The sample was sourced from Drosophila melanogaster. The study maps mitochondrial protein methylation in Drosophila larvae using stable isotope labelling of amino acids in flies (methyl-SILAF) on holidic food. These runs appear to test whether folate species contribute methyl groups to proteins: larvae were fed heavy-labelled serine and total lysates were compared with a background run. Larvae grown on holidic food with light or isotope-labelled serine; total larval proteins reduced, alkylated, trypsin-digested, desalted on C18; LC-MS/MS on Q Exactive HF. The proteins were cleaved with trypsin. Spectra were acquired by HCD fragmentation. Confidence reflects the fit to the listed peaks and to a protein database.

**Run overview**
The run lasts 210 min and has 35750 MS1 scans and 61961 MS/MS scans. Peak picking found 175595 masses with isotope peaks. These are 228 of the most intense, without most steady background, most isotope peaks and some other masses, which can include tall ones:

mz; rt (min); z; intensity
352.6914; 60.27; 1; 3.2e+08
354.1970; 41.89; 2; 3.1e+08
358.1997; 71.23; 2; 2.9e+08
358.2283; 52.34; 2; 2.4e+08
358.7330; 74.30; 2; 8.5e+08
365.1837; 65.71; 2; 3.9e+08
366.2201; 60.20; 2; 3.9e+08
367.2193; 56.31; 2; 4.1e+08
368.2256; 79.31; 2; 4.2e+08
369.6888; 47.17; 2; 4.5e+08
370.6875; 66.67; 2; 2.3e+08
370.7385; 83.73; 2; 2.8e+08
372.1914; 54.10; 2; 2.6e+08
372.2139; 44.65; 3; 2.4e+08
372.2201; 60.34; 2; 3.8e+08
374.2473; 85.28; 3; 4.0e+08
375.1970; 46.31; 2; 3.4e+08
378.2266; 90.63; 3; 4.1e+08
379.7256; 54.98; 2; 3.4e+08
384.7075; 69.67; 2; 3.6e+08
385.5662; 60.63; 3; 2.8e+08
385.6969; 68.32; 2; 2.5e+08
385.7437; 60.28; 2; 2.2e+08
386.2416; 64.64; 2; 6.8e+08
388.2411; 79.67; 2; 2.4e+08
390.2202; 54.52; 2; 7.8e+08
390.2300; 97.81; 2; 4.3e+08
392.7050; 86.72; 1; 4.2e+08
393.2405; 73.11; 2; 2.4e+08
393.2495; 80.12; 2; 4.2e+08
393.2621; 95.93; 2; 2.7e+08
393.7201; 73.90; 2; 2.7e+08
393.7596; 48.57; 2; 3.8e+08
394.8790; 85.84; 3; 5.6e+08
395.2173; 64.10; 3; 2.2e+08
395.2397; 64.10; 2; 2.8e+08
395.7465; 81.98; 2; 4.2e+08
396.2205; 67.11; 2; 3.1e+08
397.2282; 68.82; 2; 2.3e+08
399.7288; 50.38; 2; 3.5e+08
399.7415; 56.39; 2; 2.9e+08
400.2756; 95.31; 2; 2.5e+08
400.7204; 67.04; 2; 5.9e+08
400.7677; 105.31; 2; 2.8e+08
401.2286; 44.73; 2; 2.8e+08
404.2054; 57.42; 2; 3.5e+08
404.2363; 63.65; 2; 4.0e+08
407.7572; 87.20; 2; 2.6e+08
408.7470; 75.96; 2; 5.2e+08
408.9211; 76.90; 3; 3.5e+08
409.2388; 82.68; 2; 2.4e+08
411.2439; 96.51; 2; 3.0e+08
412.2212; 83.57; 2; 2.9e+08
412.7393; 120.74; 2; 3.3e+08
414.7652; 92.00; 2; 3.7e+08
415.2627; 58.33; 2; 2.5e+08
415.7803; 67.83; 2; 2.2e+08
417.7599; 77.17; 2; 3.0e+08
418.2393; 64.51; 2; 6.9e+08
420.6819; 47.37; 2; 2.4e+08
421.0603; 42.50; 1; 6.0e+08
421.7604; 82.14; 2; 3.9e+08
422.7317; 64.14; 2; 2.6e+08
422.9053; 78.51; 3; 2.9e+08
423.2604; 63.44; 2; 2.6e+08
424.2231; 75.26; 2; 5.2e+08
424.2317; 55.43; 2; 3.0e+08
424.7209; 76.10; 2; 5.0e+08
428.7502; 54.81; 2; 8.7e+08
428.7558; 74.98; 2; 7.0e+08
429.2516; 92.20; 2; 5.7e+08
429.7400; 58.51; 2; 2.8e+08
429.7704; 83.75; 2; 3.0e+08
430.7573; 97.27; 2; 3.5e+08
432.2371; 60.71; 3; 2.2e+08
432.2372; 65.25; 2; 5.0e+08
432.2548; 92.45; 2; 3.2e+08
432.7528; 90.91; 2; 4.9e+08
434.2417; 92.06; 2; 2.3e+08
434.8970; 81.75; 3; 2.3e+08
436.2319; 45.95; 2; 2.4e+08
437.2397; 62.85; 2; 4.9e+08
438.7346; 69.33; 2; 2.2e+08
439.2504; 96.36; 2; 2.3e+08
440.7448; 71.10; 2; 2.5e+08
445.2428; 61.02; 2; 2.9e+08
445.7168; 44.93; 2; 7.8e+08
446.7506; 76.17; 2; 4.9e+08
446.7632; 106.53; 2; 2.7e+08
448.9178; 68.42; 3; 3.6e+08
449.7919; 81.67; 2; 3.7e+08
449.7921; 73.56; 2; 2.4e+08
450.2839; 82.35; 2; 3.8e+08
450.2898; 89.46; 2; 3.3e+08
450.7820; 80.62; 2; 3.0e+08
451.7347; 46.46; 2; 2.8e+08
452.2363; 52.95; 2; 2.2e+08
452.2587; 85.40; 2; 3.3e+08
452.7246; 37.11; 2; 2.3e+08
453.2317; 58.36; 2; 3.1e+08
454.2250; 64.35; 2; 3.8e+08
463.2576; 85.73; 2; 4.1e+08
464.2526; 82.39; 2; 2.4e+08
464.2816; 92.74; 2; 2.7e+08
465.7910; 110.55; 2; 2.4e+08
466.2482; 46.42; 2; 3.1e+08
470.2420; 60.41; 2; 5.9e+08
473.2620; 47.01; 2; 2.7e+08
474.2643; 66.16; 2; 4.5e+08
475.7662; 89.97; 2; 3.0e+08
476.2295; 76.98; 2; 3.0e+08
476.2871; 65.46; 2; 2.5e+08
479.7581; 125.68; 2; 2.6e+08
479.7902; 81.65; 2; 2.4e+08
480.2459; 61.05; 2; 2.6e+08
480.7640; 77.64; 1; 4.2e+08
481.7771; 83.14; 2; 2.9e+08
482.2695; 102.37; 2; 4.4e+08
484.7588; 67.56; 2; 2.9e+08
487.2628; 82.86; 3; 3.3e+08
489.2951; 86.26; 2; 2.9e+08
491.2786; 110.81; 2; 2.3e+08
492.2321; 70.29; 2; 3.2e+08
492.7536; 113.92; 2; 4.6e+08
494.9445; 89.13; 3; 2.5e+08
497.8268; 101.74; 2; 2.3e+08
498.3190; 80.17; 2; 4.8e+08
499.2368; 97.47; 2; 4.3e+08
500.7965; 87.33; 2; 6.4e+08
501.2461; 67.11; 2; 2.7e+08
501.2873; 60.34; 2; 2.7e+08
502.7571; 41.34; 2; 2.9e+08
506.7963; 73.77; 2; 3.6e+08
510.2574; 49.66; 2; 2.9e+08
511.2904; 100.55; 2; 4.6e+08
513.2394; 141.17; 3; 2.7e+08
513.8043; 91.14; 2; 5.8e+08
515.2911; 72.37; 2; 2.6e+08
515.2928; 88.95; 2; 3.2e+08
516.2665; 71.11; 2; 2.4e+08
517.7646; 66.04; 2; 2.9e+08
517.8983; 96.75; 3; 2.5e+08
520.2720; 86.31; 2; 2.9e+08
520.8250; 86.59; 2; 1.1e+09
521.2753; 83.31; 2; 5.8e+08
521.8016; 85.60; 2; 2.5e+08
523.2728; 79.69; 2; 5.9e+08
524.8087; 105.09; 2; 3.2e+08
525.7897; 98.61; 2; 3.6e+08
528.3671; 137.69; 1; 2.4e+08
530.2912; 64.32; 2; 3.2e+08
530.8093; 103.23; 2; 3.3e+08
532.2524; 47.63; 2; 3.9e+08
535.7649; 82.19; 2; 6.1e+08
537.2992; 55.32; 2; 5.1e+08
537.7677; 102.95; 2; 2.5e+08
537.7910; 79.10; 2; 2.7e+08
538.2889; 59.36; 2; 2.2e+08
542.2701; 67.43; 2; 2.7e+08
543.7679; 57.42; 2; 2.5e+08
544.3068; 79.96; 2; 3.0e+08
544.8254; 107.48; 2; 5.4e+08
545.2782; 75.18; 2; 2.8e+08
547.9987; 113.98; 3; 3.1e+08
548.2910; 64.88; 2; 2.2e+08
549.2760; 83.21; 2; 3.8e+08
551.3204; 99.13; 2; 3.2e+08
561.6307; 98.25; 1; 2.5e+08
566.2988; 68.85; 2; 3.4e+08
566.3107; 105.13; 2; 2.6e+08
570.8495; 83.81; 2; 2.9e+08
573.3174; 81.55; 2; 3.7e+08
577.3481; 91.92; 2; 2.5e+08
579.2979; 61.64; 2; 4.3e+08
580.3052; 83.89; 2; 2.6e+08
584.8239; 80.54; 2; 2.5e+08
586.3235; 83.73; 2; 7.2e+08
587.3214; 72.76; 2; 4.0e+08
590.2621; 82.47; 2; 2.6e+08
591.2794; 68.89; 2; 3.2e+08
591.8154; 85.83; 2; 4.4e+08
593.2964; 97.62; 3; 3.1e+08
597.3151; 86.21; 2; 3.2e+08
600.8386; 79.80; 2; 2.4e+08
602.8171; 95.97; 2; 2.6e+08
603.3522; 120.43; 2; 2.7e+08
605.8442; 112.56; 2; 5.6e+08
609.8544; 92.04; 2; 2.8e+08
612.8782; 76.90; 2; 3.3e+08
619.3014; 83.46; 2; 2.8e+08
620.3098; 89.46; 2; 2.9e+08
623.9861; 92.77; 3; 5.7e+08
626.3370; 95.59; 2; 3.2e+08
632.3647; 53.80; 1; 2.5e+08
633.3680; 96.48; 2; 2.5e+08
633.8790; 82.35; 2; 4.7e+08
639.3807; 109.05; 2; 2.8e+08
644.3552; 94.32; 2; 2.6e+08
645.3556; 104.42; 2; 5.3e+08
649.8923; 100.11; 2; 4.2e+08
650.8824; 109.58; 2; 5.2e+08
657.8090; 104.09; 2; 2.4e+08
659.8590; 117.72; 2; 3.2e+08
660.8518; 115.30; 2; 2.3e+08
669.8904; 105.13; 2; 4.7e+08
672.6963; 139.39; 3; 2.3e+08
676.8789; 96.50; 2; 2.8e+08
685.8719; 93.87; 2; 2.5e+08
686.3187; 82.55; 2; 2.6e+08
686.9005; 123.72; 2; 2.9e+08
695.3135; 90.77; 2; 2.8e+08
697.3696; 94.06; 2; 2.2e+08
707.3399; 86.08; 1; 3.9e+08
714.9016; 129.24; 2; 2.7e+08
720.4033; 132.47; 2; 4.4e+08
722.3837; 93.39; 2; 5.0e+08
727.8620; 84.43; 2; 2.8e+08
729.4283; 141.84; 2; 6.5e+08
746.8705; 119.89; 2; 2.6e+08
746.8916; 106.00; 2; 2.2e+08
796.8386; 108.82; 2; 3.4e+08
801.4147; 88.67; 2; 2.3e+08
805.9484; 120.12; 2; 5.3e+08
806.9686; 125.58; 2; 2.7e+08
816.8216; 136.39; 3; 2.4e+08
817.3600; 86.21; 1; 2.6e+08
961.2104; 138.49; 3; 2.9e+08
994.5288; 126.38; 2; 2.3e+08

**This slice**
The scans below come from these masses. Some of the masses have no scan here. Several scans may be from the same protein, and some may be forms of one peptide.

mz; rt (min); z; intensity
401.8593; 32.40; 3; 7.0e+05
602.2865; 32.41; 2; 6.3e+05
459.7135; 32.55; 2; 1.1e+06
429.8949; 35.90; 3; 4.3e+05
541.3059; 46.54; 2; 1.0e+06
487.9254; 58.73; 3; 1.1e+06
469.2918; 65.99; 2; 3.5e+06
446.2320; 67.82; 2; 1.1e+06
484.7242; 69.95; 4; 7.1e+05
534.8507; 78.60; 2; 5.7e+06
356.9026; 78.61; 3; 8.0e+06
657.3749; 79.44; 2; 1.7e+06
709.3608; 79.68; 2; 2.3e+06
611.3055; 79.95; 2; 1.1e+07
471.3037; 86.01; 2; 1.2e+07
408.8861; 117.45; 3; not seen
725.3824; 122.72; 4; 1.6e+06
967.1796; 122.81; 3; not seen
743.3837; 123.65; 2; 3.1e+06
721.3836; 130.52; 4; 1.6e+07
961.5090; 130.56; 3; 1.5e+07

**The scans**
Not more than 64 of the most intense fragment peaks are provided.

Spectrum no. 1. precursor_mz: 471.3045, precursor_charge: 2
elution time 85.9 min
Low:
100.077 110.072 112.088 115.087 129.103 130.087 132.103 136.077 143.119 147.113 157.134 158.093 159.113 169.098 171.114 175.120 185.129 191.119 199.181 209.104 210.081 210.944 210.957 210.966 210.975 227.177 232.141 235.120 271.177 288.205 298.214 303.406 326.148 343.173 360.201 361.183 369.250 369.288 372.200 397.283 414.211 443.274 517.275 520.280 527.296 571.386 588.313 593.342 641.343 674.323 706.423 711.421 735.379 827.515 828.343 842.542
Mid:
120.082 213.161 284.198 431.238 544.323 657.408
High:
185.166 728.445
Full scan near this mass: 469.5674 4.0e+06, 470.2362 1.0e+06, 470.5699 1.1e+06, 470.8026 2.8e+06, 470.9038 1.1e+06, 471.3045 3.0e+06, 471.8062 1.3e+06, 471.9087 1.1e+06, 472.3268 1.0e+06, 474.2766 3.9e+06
Fragment annotation:
728.445: y7+
185.166: a2+
213.161: b2+
544.323: y5+
284.198: b3+
431.238: y4+
657.408: y6+
175.120: y1+
827.515: y8+
185.129: internal AL
157.134: internal AL-CO
360.201: y3+
298.214: internal ALL
397.283: b4+
158.093: y1-NH3+
171.114: internal VA
143.119: internal VA-CO
369.288: a4+
232.141: y2+
199.181: internal LL-CO
227.177: internal LL
343.173: y3-NH3+
711.421: y7-NH3+
414.211: y4-NH3+
369.250: internal ALLA
112.088: immonium R-NH3
527.296: y5-NH3+
Sequence: IVALLAQGR at M+1 0.99

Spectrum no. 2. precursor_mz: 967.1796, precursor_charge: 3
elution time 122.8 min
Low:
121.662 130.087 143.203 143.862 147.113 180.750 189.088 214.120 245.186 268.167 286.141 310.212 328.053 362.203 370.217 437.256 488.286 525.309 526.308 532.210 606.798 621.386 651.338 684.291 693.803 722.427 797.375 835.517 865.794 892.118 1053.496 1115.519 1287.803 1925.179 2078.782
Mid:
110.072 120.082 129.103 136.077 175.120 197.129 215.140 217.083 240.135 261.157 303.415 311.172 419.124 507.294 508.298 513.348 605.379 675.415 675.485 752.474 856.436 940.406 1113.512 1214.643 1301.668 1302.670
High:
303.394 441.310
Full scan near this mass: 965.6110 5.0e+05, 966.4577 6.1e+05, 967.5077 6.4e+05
Fragment annotation:
1214.643: y10+
1302.670: y11+ M+1
110.072: immonium H
129.103: y1-H2O+
1301.668: y11+
261.157: y2+
1113.512: b9+
797.375: b6+
684.291: b5+
651.338: y11++
147.113: y1+
606.798: b10++
130.087: y1-NH3+
Sequence: HM[+15.9949]VNWITTNVLASISPQQEKETLNK at M+2 0.65; else HMVNW[+15.9949]ITTNVLASISPQQEKETLNK at M+2 0.25
Localization is not certain.

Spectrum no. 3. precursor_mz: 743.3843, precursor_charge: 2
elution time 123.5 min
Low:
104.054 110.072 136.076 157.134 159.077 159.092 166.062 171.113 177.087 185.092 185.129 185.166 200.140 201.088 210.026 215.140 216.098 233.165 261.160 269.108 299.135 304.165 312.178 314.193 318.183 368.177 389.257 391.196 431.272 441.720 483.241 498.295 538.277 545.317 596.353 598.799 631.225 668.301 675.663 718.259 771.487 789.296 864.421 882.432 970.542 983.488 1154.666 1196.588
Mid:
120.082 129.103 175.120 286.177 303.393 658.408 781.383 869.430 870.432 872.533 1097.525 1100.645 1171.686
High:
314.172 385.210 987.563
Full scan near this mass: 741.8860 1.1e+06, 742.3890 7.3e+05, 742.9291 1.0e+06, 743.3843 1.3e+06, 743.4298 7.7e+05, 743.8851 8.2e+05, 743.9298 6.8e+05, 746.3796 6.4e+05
Fragment annotation:
781.383: b6+
1097.525: b9+
1196.588: b10+
668.301: b5+
882.432: b7+
159.092: immonium W
110.072: immonium H
598.799: b10++
441.720: b7++
391.196: b6++
104.054: immonium M
983.488: b8+
177.087: y2+
483.241: b8-H2O++
864.421: b7-H2O+
159.077: y2-H2O+
368.177: b3+
269.108: b2+
Sequence: HMVNWITTNVLAS 0.99

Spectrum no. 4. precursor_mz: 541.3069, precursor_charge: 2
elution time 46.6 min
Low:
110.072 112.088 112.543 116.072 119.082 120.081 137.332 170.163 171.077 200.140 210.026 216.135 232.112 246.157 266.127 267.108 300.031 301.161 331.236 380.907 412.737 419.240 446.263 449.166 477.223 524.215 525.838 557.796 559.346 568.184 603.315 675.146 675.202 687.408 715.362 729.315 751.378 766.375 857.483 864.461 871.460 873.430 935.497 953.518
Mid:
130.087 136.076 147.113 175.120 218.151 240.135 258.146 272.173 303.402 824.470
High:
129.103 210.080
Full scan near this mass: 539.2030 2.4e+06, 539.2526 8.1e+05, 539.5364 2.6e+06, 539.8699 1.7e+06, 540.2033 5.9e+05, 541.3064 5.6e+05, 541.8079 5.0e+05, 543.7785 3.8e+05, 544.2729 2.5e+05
Fragment annotation:
129.103: y1-H2O+
147.113: y1+
130.087: y1-NH3+
258.146: b2+
824.470: y7+
218.151: y2+
240.135: b2-H2O+
935.497: b8+
110.072: immonium H
864.461: b7+
953.518: y8+
412.737: y7++
200.140: y2-H2O+
Sequence: KEIQDLHAK 0.50; else KEIQDHLAK 0.05
The order of two neighbouring residues is in doubt.

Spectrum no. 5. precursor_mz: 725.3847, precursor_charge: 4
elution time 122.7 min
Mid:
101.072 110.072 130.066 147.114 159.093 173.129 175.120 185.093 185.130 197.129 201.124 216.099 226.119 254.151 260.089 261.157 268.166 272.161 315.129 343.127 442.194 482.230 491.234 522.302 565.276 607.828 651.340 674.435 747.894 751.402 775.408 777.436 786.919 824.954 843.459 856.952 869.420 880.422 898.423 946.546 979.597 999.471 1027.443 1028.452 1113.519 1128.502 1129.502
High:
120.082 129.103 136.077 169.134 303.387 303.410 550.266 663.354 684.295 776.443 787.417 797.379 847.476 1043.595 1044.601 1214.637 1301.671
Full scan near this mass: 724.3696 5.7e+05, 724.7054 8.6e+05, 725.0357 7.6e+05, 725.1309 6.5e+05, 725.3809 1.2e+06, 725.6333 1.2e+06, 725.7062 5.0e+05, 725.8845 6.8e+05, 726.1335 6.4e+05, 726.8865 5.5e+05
Fragment annotation:
684.295: b5+
797.379: b6+
1214.637: y10+
787.417: y14++ M+1
129.103: y1-H2O+
1301.671: y11+
1113.519: b9+
607.828: y10++
110.072: immonium H
751.402: y13++
651.340: y11++
147.114: y1+
843.459: y15++
261.157: y2+
101.072: immonium Q
159.093: immonium W
999.471: b8+
491.234: b8-H2O++
898.423: b7+
254.151: internal LAS-H2O
786.919: y14++
272.161: internal LAS
880.422: b7-H2O+
Sequence: HM[+15.9949]VNWITTNVLASISPQQEKETLNK at M+1 0.75; else HMVNW[+15.9949]ITTNVLASISPQQEKETLNK at M+1 0.20
Localization is not certain.

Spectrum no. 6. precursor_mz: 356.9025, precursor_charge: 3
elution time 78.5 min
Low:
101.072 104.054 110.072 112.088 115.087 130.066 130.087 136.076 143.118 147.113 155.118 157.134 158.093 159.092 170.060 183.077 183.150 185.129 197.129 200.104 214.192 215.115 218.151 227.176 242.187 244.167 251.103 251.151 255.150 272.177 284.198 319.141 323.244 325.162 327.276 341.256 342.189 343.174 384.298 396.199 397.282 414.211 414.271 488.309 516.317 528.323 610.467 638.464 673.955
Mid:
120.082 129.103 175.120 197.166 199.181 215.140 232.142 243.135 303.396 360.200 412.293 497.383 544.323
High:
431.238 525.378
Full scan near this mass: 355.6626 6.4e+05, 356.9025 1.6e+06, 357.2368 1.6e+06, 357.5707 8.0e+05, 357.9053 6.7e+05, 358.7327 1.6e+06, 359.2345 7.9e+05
Fragment annotation:
431.238: y4+
525.378: b5+
360.200: y3+
175.120: y1+
544.323: y5+
232.142: y2+
412.293: b4+
497.383: a5+
199.181: internal LL-CO
227.176: internal LL
343.174: y3-NH3+
200.104: internal AQ
158.093: y1-NH3+
638.464: b6+
157.134: internal AL-CO
414.211: y4-NH3+
284.198: internal IVA
215.115: y2-NH3+
185.129: internal AL
323.244: b3-H2O+
397.282: internal IVAL
101.072: immonium Q
214.192: a2+
112.088: immonium R-NH3
610.467: a6+
342.189: y3-H2O+
384.298: a4+
341.256: b3+
242.187: b2+
Sequence: KIVALLAQGR 0.99

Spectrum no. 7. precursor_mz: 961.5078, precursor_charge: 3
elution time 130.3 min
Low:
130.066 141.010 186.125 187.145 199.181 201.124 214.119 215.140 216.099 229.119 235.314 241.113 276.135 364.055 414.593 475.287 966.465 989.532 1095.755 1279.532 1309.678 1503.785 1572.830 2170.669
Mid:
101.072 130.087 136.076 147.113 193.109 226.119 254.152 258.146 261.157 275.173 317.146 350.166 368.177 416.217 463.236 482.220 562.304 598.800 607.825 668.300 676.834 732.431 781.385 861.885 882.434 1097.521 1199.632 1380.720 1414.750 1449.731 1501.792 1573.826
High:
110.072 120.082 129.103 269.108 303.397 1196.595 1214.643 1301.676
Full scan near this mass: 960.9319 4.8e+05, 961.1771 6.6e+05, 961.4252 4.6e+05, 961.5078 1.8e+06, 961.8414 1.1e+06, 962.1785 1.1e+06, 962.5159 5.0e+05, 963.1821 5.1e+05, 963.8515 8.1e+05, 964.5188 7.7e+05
Fragment annotation:
1214.643: y10+
1301.676: y11+
1196.595: b10+
269.108: b2+
129.103: y1-H2O+
110.072: immonium H
781.385: b6+
598.800: b10++
1097.521: b9+
350.166: b3-H2O+
147.113: y1+
261.157: y2+
1573.826: y14+ M+1
882.434: b7+
1501.792: y13+
668.300: b5+
130.087: y1-NH3+
482.220: b4+
607.825: y10++
368.177: b3+
101.072: immonium Q
1380.720: b12+
1449.731: b13-H2O+
732.431: y6+
226.119: internal PQ
258.146: internal EK
416.217: internal TTNV
1414.750: y12+
317.146: internal TTN
241.113: a2+
1309.678: b11+
1572.830: y14+
475.287: y4+
214.119: internal VN
989.532: y8+
216.099: internal TN
187.145: internal IT-CO
215.140: internal IT
186.125: internal VN-CO
201.124: internal SI
Sequence: HMVNWITTNVLASISPQQEKETLNK at M+1 0.99

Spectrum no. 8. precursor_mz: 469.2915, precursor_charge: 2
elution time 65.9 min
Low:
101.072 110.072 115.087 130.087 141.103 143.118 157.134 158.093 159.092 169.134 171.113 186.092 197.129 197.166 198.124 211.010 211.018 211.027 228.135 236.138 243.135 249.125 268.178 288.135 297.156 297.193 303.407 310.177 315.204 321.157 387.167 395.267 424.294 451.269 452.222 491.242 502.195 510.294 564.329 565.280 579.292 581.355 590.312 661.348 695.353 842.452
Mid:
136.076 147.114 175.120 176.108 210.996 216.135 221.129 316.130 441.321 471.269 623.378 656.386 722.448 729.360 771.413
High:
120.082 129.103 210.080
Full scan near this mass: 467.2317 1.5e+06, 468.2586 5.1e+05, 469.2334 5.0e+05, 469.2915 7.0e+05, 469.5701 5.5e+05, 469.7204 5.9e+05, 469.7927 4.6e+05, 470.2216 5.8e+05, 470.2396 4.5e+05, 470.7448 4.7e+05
Fragment annotation:
129.103: y1-H2O+
136.076: immonium Y
722.448: y6+
147.114: y1+
216.135: b2+
623.378: y5+
310.177: y2+
130.087: y1-NH3+
510.294: y4+
315.204: b3+
198.124: b2-H2O+
297.193: b3-H2O+
Sequence: SKVISLYK 0.98

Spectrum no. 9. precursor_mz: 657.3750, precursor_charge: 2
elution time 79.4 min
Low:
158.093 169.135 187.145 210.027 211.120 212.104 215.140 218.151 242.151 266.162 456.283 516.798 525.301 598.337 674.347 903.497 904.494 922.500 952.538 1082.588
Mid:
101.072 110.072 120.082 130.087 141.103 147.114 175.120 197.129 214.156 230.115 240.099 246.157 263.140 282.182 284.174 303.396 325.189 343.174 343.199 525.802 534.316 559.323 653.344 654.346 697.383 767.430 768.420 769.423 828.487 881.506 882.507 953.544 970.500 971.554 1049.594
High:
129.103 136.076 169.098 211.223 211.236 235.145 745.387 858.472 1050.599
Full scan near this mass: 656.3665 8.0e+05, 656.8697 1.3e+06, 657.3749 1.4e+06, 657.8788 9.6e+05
Fragment annotation:
745.387: y7+
129.103: y1-H2O+
858.472: y8+
343.199: b3+
101.072: immonium Q
147.114: y1+
325.189: b3-H2O+
971.554: y9+
953.544: y9-H2O+
130.087: y1-NH3+
559.323: y5+
197.129: b2-H2O+
218.151: y2+
674.347: y6+
187.145: a2+
215.140: b2+
456.283: b4+
1082.588: y10-NH3+
Sequence: LTQLIADNQVAK 0.99

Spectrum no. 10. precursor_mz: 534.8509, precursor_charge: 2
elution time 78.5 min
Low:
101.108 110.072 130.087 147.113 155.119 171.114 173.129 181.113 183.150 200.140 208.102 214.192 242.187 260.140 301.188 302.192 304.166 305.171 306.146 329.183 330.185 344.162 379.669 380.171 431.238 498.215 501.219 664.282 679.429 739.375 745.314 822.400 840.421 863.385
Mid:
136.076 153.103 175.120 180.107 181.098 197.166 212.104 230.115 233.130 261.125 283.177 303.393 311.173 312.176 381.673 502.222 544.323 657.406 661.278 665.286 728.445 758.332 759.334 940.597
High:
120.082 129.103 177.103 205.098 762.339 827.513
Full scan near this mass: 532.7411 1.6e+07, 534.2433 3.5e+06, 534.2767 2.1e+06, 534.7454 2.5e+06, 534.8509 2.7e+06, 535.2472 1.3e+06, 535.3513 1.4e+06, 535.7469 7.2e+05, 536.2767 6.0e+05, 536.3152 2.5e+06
The same neutral mass as scan 6, in a different charge state and at about the same time. Recurring here: that scan's b2+, y1+, y4+ and y5+.
Fragment annotation:
827.513: y8+
728.445: y7+
175.120: y1+
940.597: y9+
544.323: y5+
657.406: y6+
431.238: y4+
242.187: b2+
101.108: a1+
214.192: a2+
Sequence: KIVALLAQGR 0.99

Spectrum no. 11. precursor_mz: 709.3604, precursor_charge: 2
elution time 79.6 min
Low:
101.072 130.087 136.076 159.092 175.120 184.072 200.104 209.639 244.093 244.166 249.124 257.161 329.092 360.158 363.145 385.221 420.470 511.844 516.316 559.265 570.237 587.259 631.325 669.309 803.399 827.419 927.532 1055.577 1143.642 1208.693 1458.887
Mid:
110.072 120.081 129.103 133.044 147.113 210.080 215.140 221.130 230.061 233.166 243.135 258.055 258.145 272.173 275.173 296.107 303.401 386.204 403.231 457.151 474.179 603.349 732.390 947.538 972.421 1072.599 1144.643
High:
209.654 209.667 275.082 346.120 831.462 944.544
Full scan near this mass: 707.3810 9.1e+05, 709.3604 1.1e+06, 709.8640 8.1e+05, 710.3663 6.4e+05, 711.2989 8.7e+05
Fragment annotation:
346.120: b3+
275.082: b2+
831.462: y7+
944.544: y8+
732.390: y6+
129.103: y1-H2O+
147.113: y1+
603.349: y5+
133.044: a1+
474.179: b4+
258.055: b2-NH3+
275.173: y2+
457.151: b4-NH3+
386.204: y3-NH3+
403.231: y3+
1072.599: y9+
258.145: y2-NH3+
570.237: b5-NH3+
329.092: b3-NH3+
101.072: immonium Q
1143.642: y10+
385.221: y3-H2O+
1055.577: y9-NH3+
669.309: b6-NH3+
587.259: b5+
516.316: y4+
130.087: y1-NH3+
257.161: y2-H2O+
200.104: internal AQ
559.265: a5+
Sequence: C[+57.0215]NAQLVESLQQK 0.99

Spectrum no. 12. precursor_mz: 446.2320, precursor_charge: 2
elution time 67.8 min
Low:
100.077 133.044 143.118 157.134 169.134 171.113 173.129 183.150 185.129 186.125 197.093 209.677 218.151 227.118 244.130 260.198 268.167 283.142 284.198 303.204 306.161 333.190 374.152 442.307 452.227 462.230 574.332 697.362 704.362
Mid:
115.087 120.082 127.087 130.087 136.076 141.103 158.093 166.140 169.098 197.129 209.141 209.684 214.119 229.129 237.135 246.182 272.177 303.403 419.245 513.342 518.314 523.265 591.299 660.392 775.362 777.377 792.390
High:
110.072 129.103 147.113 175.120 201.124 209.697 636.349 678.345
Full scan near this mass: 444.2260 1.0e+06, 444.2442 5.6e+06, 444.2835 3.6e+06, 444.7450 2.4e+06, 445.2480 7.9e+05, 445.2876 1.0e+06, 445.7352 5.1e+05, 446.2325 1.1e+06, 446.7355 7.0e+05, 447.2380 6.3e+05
Fragment annotation:
678.345: y5+
175.120: y1+
419.245: y3+
792.390: y6+
518.314: y4+
775.362: y6-NH3+
214.119: b2+
158.093: y1-NH3+
186.125: a2+
306.161: y2+
374.152: b3+
197.093: b2-NH3+
133.044: immonium C(cam)
Sequence: VNC[+57.0215]VLMR 0.99

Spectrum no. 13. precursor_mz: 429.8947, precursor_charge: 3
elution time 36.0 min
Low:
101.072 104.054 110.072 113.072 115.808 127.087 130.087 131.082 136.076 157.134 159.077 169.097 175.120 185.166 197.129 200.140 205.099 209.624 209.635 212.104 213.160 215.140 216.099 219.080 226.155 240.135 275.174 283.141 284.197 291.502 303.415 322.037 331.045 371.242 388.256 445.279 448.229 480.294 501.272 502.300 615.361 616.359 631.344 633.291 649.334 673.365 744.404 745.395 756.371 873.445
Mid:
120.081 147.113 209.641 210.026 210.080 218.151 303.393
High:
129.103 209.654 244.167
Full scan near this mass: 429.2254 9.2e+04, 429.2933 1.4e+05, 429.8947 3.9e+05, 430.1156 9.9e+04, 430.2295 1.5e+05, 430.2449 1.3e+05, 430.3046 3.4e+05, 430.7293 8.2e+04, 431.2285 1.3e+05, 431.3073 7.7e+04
Fragment annotation:
129.103: y1-H2O+
218.151: y2+
147.113: y1+
873.445: y11+
673.365: y9+
200.140: y2-H2O+
131.082: a2+
130.087: y1-NH3+
744.404: y10+
159.077: b2+
275.174: y3+
445.279: y5+
101.072: immonium Q
501.272: y12++
502.300: y6+
388.256: y4+
Sequence: ASQKEAGGGGGLGAK 0.99

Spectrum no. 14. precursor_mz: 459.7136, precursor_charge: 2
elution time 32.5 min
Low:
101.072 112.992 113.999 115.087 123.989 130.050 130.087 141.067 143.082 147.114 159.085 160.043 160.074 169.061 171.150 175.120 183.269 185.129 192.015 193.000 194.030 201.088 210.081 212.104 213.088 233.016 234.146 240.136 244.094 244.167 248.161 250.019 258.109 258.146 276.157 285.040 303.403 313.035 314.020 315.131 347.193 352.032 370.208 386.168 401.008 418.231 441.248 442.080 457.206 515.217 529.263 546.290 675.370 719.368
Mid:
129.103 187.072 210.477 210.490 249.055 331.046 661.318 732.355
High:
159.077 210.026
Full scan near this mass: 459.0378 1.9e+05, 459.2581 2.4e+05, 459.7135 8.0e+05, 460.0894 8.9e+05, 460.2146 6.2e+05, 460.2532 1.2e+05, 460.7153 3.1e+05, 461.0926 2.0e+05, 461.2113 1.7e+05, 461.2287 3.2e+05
Fragment annotation:
159.077: a2+
187.072: b2+
732.355: y7+
661.318: y6+
129.103: y1-H2O+
418.231: y4+
147.114: y1+
347.193: y3+
315.131: internal ADQ
258.146: y2-H2O+
276.157: y2+
546.290: y5+
529.263: y5-NH3+
386.168: internal AADQ
258.109: b3+
130.087: y1-NH3+
101.072: immonium Q
169.061: b2-H2O+
Sequence: DAADQAAEK 0.99

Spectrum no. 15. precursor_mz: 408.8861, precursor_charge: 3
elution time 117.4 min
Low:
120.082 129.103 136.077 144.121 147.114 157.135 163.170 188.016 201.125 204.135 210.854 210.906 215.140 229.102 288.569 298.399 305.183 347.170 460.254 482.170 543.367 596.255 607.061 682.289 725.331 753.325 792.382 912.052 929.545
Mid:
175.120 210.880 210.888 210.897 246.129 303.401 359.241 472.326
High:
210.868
Fragment annotation:
359.241: y3+
175.120: y1+
246.129: a2+
472.326: y4+
725.331: a7+
753.325: b7+
482.170: b4+
682.289: b6+
543.367: y5+
Sequence: C[+57.0215]IADLSALALR + a sodium ion in place of a proton (+21.982 Da) (site open) 0.90

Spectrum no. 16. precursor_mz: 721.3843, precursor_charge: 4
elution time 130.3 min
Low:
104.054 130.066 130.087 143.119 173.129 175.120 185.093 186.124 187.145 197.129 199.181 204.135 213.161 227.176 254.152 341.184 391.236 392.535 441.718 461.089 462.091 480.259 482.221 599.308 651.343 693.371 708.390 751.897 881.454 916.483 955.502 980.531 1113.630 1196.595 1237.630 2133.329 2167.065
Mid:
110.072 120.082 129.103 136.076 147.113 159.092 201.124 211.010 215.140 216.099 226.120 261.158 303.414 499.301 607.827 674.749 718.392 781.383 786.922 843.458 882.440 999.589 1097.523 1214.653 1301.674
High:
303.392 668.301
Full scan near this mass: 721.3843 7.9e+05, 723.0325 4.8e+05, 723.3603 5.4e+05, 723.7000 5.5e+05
Fragment annotation:
668.301: b5+
1214.653: y10+
129.103: y1-H2O+
781.383: b6+
147.113: y1+
159.092: immonium W
843.458: y15++
261.158: y2+
607.827: y10++
1301.674: y11+
786.922: y14++
882.440: b7+
110.072: immonium H
1097.523: b9+
599.308: y10-NH3++
104.054: immonium M
482.221: b4+
130.087: y1-NH3+
1196.595: b10+
651.343: y11++
441.718: b7++
Sequence: HMVNWITTNVLASISPQQEKETLNK at M+1 0.90

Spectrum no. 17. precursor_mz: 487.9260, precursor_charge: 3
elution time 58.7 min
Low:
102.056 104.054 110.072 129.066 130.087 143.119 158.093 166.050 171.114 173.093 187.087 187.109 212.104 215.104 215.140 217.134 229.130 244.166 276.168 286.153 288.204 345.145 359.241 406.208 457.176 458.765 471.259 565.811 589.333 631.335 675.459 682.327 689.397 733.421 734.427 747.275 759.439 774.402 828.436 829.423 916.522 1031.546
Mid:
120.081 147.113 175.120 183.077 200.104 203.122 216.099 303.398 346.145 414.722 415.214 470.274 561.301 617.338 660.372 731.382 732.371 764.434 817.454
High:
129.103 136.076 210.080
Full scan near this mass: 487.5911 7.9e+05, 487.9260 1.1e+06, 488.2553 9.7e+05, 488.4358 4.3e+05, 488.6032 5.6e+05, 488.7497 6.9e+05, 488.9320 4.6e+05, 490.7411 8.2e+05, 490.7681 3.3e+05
Fragment annotation:
175.120: y1+
561.301: y5+
200.104: b2+
817.454: y8+
183.077: b2-NH3+
346.145: internal MVD
458.765: y9++
631.335: y12++
689.397: y6+
104.054: immonium M
1031.546: y10+
158.093: y1-NH3+
565.811: y11++
916.522: y9+
276.168: y2+
Sequence: AQMVDVGAKPSTTR at M+1 0.99

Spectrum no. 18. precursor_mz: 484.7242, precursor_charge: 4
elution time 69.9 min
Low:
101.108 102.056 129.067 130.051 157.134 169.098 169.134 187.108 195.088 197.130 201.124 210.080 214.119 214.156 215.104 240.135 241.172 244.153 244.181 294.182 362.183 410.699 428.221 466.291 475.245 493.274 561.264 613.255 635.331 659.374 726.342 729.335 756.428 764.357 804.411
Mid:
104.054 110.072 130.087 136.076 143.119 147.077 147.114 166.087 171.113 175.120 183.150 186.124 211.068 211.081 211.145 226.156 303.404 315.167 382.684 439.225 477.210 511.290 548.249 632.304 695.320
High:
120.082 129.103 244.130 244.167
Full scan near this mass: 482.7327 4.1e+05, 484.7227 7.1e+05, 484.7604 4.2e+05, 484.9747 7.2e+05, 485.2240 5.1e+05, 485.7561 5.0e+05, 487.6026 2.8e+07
Fragment annotation:
244.167: y2+
244.130: y4++
129.103: y1-H2O+
120.082: immonium F
147.114: y1+
110.072: immonium H
548.249: b5+
695.320: b6+
226.156: y2-H2O+
130.087: y1-NH3+
477.210: b4+
104.054: immonium M
197.130: a2+
102.056: immonium E
362.183: b3+
101.108: immonium K
Sequence: [-17.0265]-QIHDAFMNHKDEQDPK 0.90

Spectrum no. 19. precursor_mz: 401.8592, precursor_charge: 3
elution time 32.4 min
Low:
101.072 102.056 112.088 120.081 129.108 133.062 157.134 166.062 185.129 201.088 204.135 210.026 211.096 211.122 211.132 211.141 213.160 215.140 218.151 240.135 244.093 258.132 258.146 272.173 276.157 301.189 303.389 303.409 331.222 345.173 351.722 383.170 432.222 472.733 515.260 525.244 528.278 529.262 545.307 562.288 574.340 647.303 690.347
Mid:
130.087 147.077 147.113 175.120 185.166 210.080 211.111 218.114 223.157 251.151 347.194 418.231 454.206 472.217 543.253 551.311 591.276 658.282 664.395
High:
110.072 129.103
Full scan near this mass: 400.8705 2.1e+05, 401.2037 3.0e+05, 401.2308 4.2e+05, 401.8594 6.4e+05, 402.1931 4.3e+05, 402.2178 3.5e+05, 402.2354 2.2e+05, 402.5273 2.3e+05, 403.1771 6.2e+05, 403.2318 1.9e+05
Compared with scan 14, the neutral mass is about 285.14 Da heavier. Shared peaks include scan 14's y1+, y2+, y3+ and y4+. Moved by the same mass: scan 14's b2+ to 472.217 (b4+ here), b3+ to 543.253 (b5+ here).
Fragment annotation:
129.103: y1-H2O+
147.113: y1+
418.231: y4+
472.217: b4+
347.194: y3+
130.087: y1-NH3+
454.206: b4-H2O+
543.253: b5+
658.282: b6+
529.262: y5-NH3+
258.146: y2-H2O+
525.244: b5-H2O+
276.157: y2+
101.072: immonium Q
102.056: a1+
112.088: immonium R-NH3
528.278: y5-H2O+
383.170: b3-H2O+
515.260: a5+
Sequence: ERDAADQAAEK 0.99

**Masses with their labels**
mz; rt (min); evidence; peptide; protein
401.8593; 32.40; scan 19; ERDAADQAAEK; Coq9
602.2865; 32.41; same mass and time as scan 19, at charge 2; ERDAADQAAEK; Coq9
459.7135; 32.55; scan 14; DAADQAAEK; Coq9
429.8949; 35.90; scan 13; ASQKEAGGGGGLGAK; Coq9
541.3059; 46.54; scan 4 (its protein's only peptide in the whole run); KEIQDLHAK (uncertain); hook, if the peptide is right (rests on one peptide)
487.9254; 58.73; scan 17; AQMVDVGAKPSTTR at M+1; Mocs1
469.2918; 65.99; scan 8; SKVISLYK; osi
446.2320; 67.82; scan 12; VNC[+57.0215]VLMR; Mocs1
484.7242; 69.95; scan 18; [-17.0265]-QIHDAFMNHKDEQDPK; osi
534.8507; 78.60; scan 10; KIVALLAQGR; osi
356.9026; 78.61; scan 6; KIVALLAQGR; osi
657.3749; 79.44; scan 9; LTQLIADNQVAK; Mocs1
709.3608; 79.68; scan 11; C[+57.0215]NAQLVESLQQK; Coq9
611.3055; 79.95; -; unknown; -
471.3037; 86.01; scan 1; IVALLAQGR at M+1; osi
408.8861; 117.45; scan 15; C[+57.0215]IADLSALALR + a sodium ion in place of a proton (+21.982 Da) (site open); ATPsynB
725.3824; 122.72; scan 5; HM[+15.9949]VNWITTNVLASISPQQEKETLNK at M+1 (site uncertain); ATPsynB
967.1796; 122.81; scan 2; HM[+15.9949]VNWITTNVLASISPQQEKETLNK at M+2 (site uncertain); ATPsynB
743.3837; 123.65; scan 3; HMVNWITTNVLAS; ATPsynB
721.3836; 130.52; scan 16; HMVNWITTNVLASISPQQEKETLNK at M+1; ATPsynB
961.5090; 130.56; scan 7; HMVNWITTNVLASISPQQEKETLNK at M+1; ATPsynB

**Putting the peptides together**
- Scans 1, 6, 8, 10 and 18: 4 peptides of Electron transfer flavoprotein regulatory factor 1 homolog (osi, Q9VJG4). These scans cover residues 6-13 and 34-59 of its 85 residues.
- Scans 2, 3, 5, 7, 15 and 16: 3 peptides of ATP synthase subunit b, mitochondrial (ATPsynB, Q94516). These scans cover residues 204-239 of its 243 residues.
- Scans 9, 12 and 17: 3 peptides of Molybdenum cofactor biosynthesis protein 1 (Mocs1, Q8IQF1). These scans cover residues 215-221, 410-423 and 437-448 of its 565 residues.
- Scans 11, 13, 14 and 19: 4 peptides of Ubiquinone biosynthesis protein COQ9, mitochondrial (Coq9, Q8MKN0). These scans cover residues 65-90 and 163-174 of its 326 residues.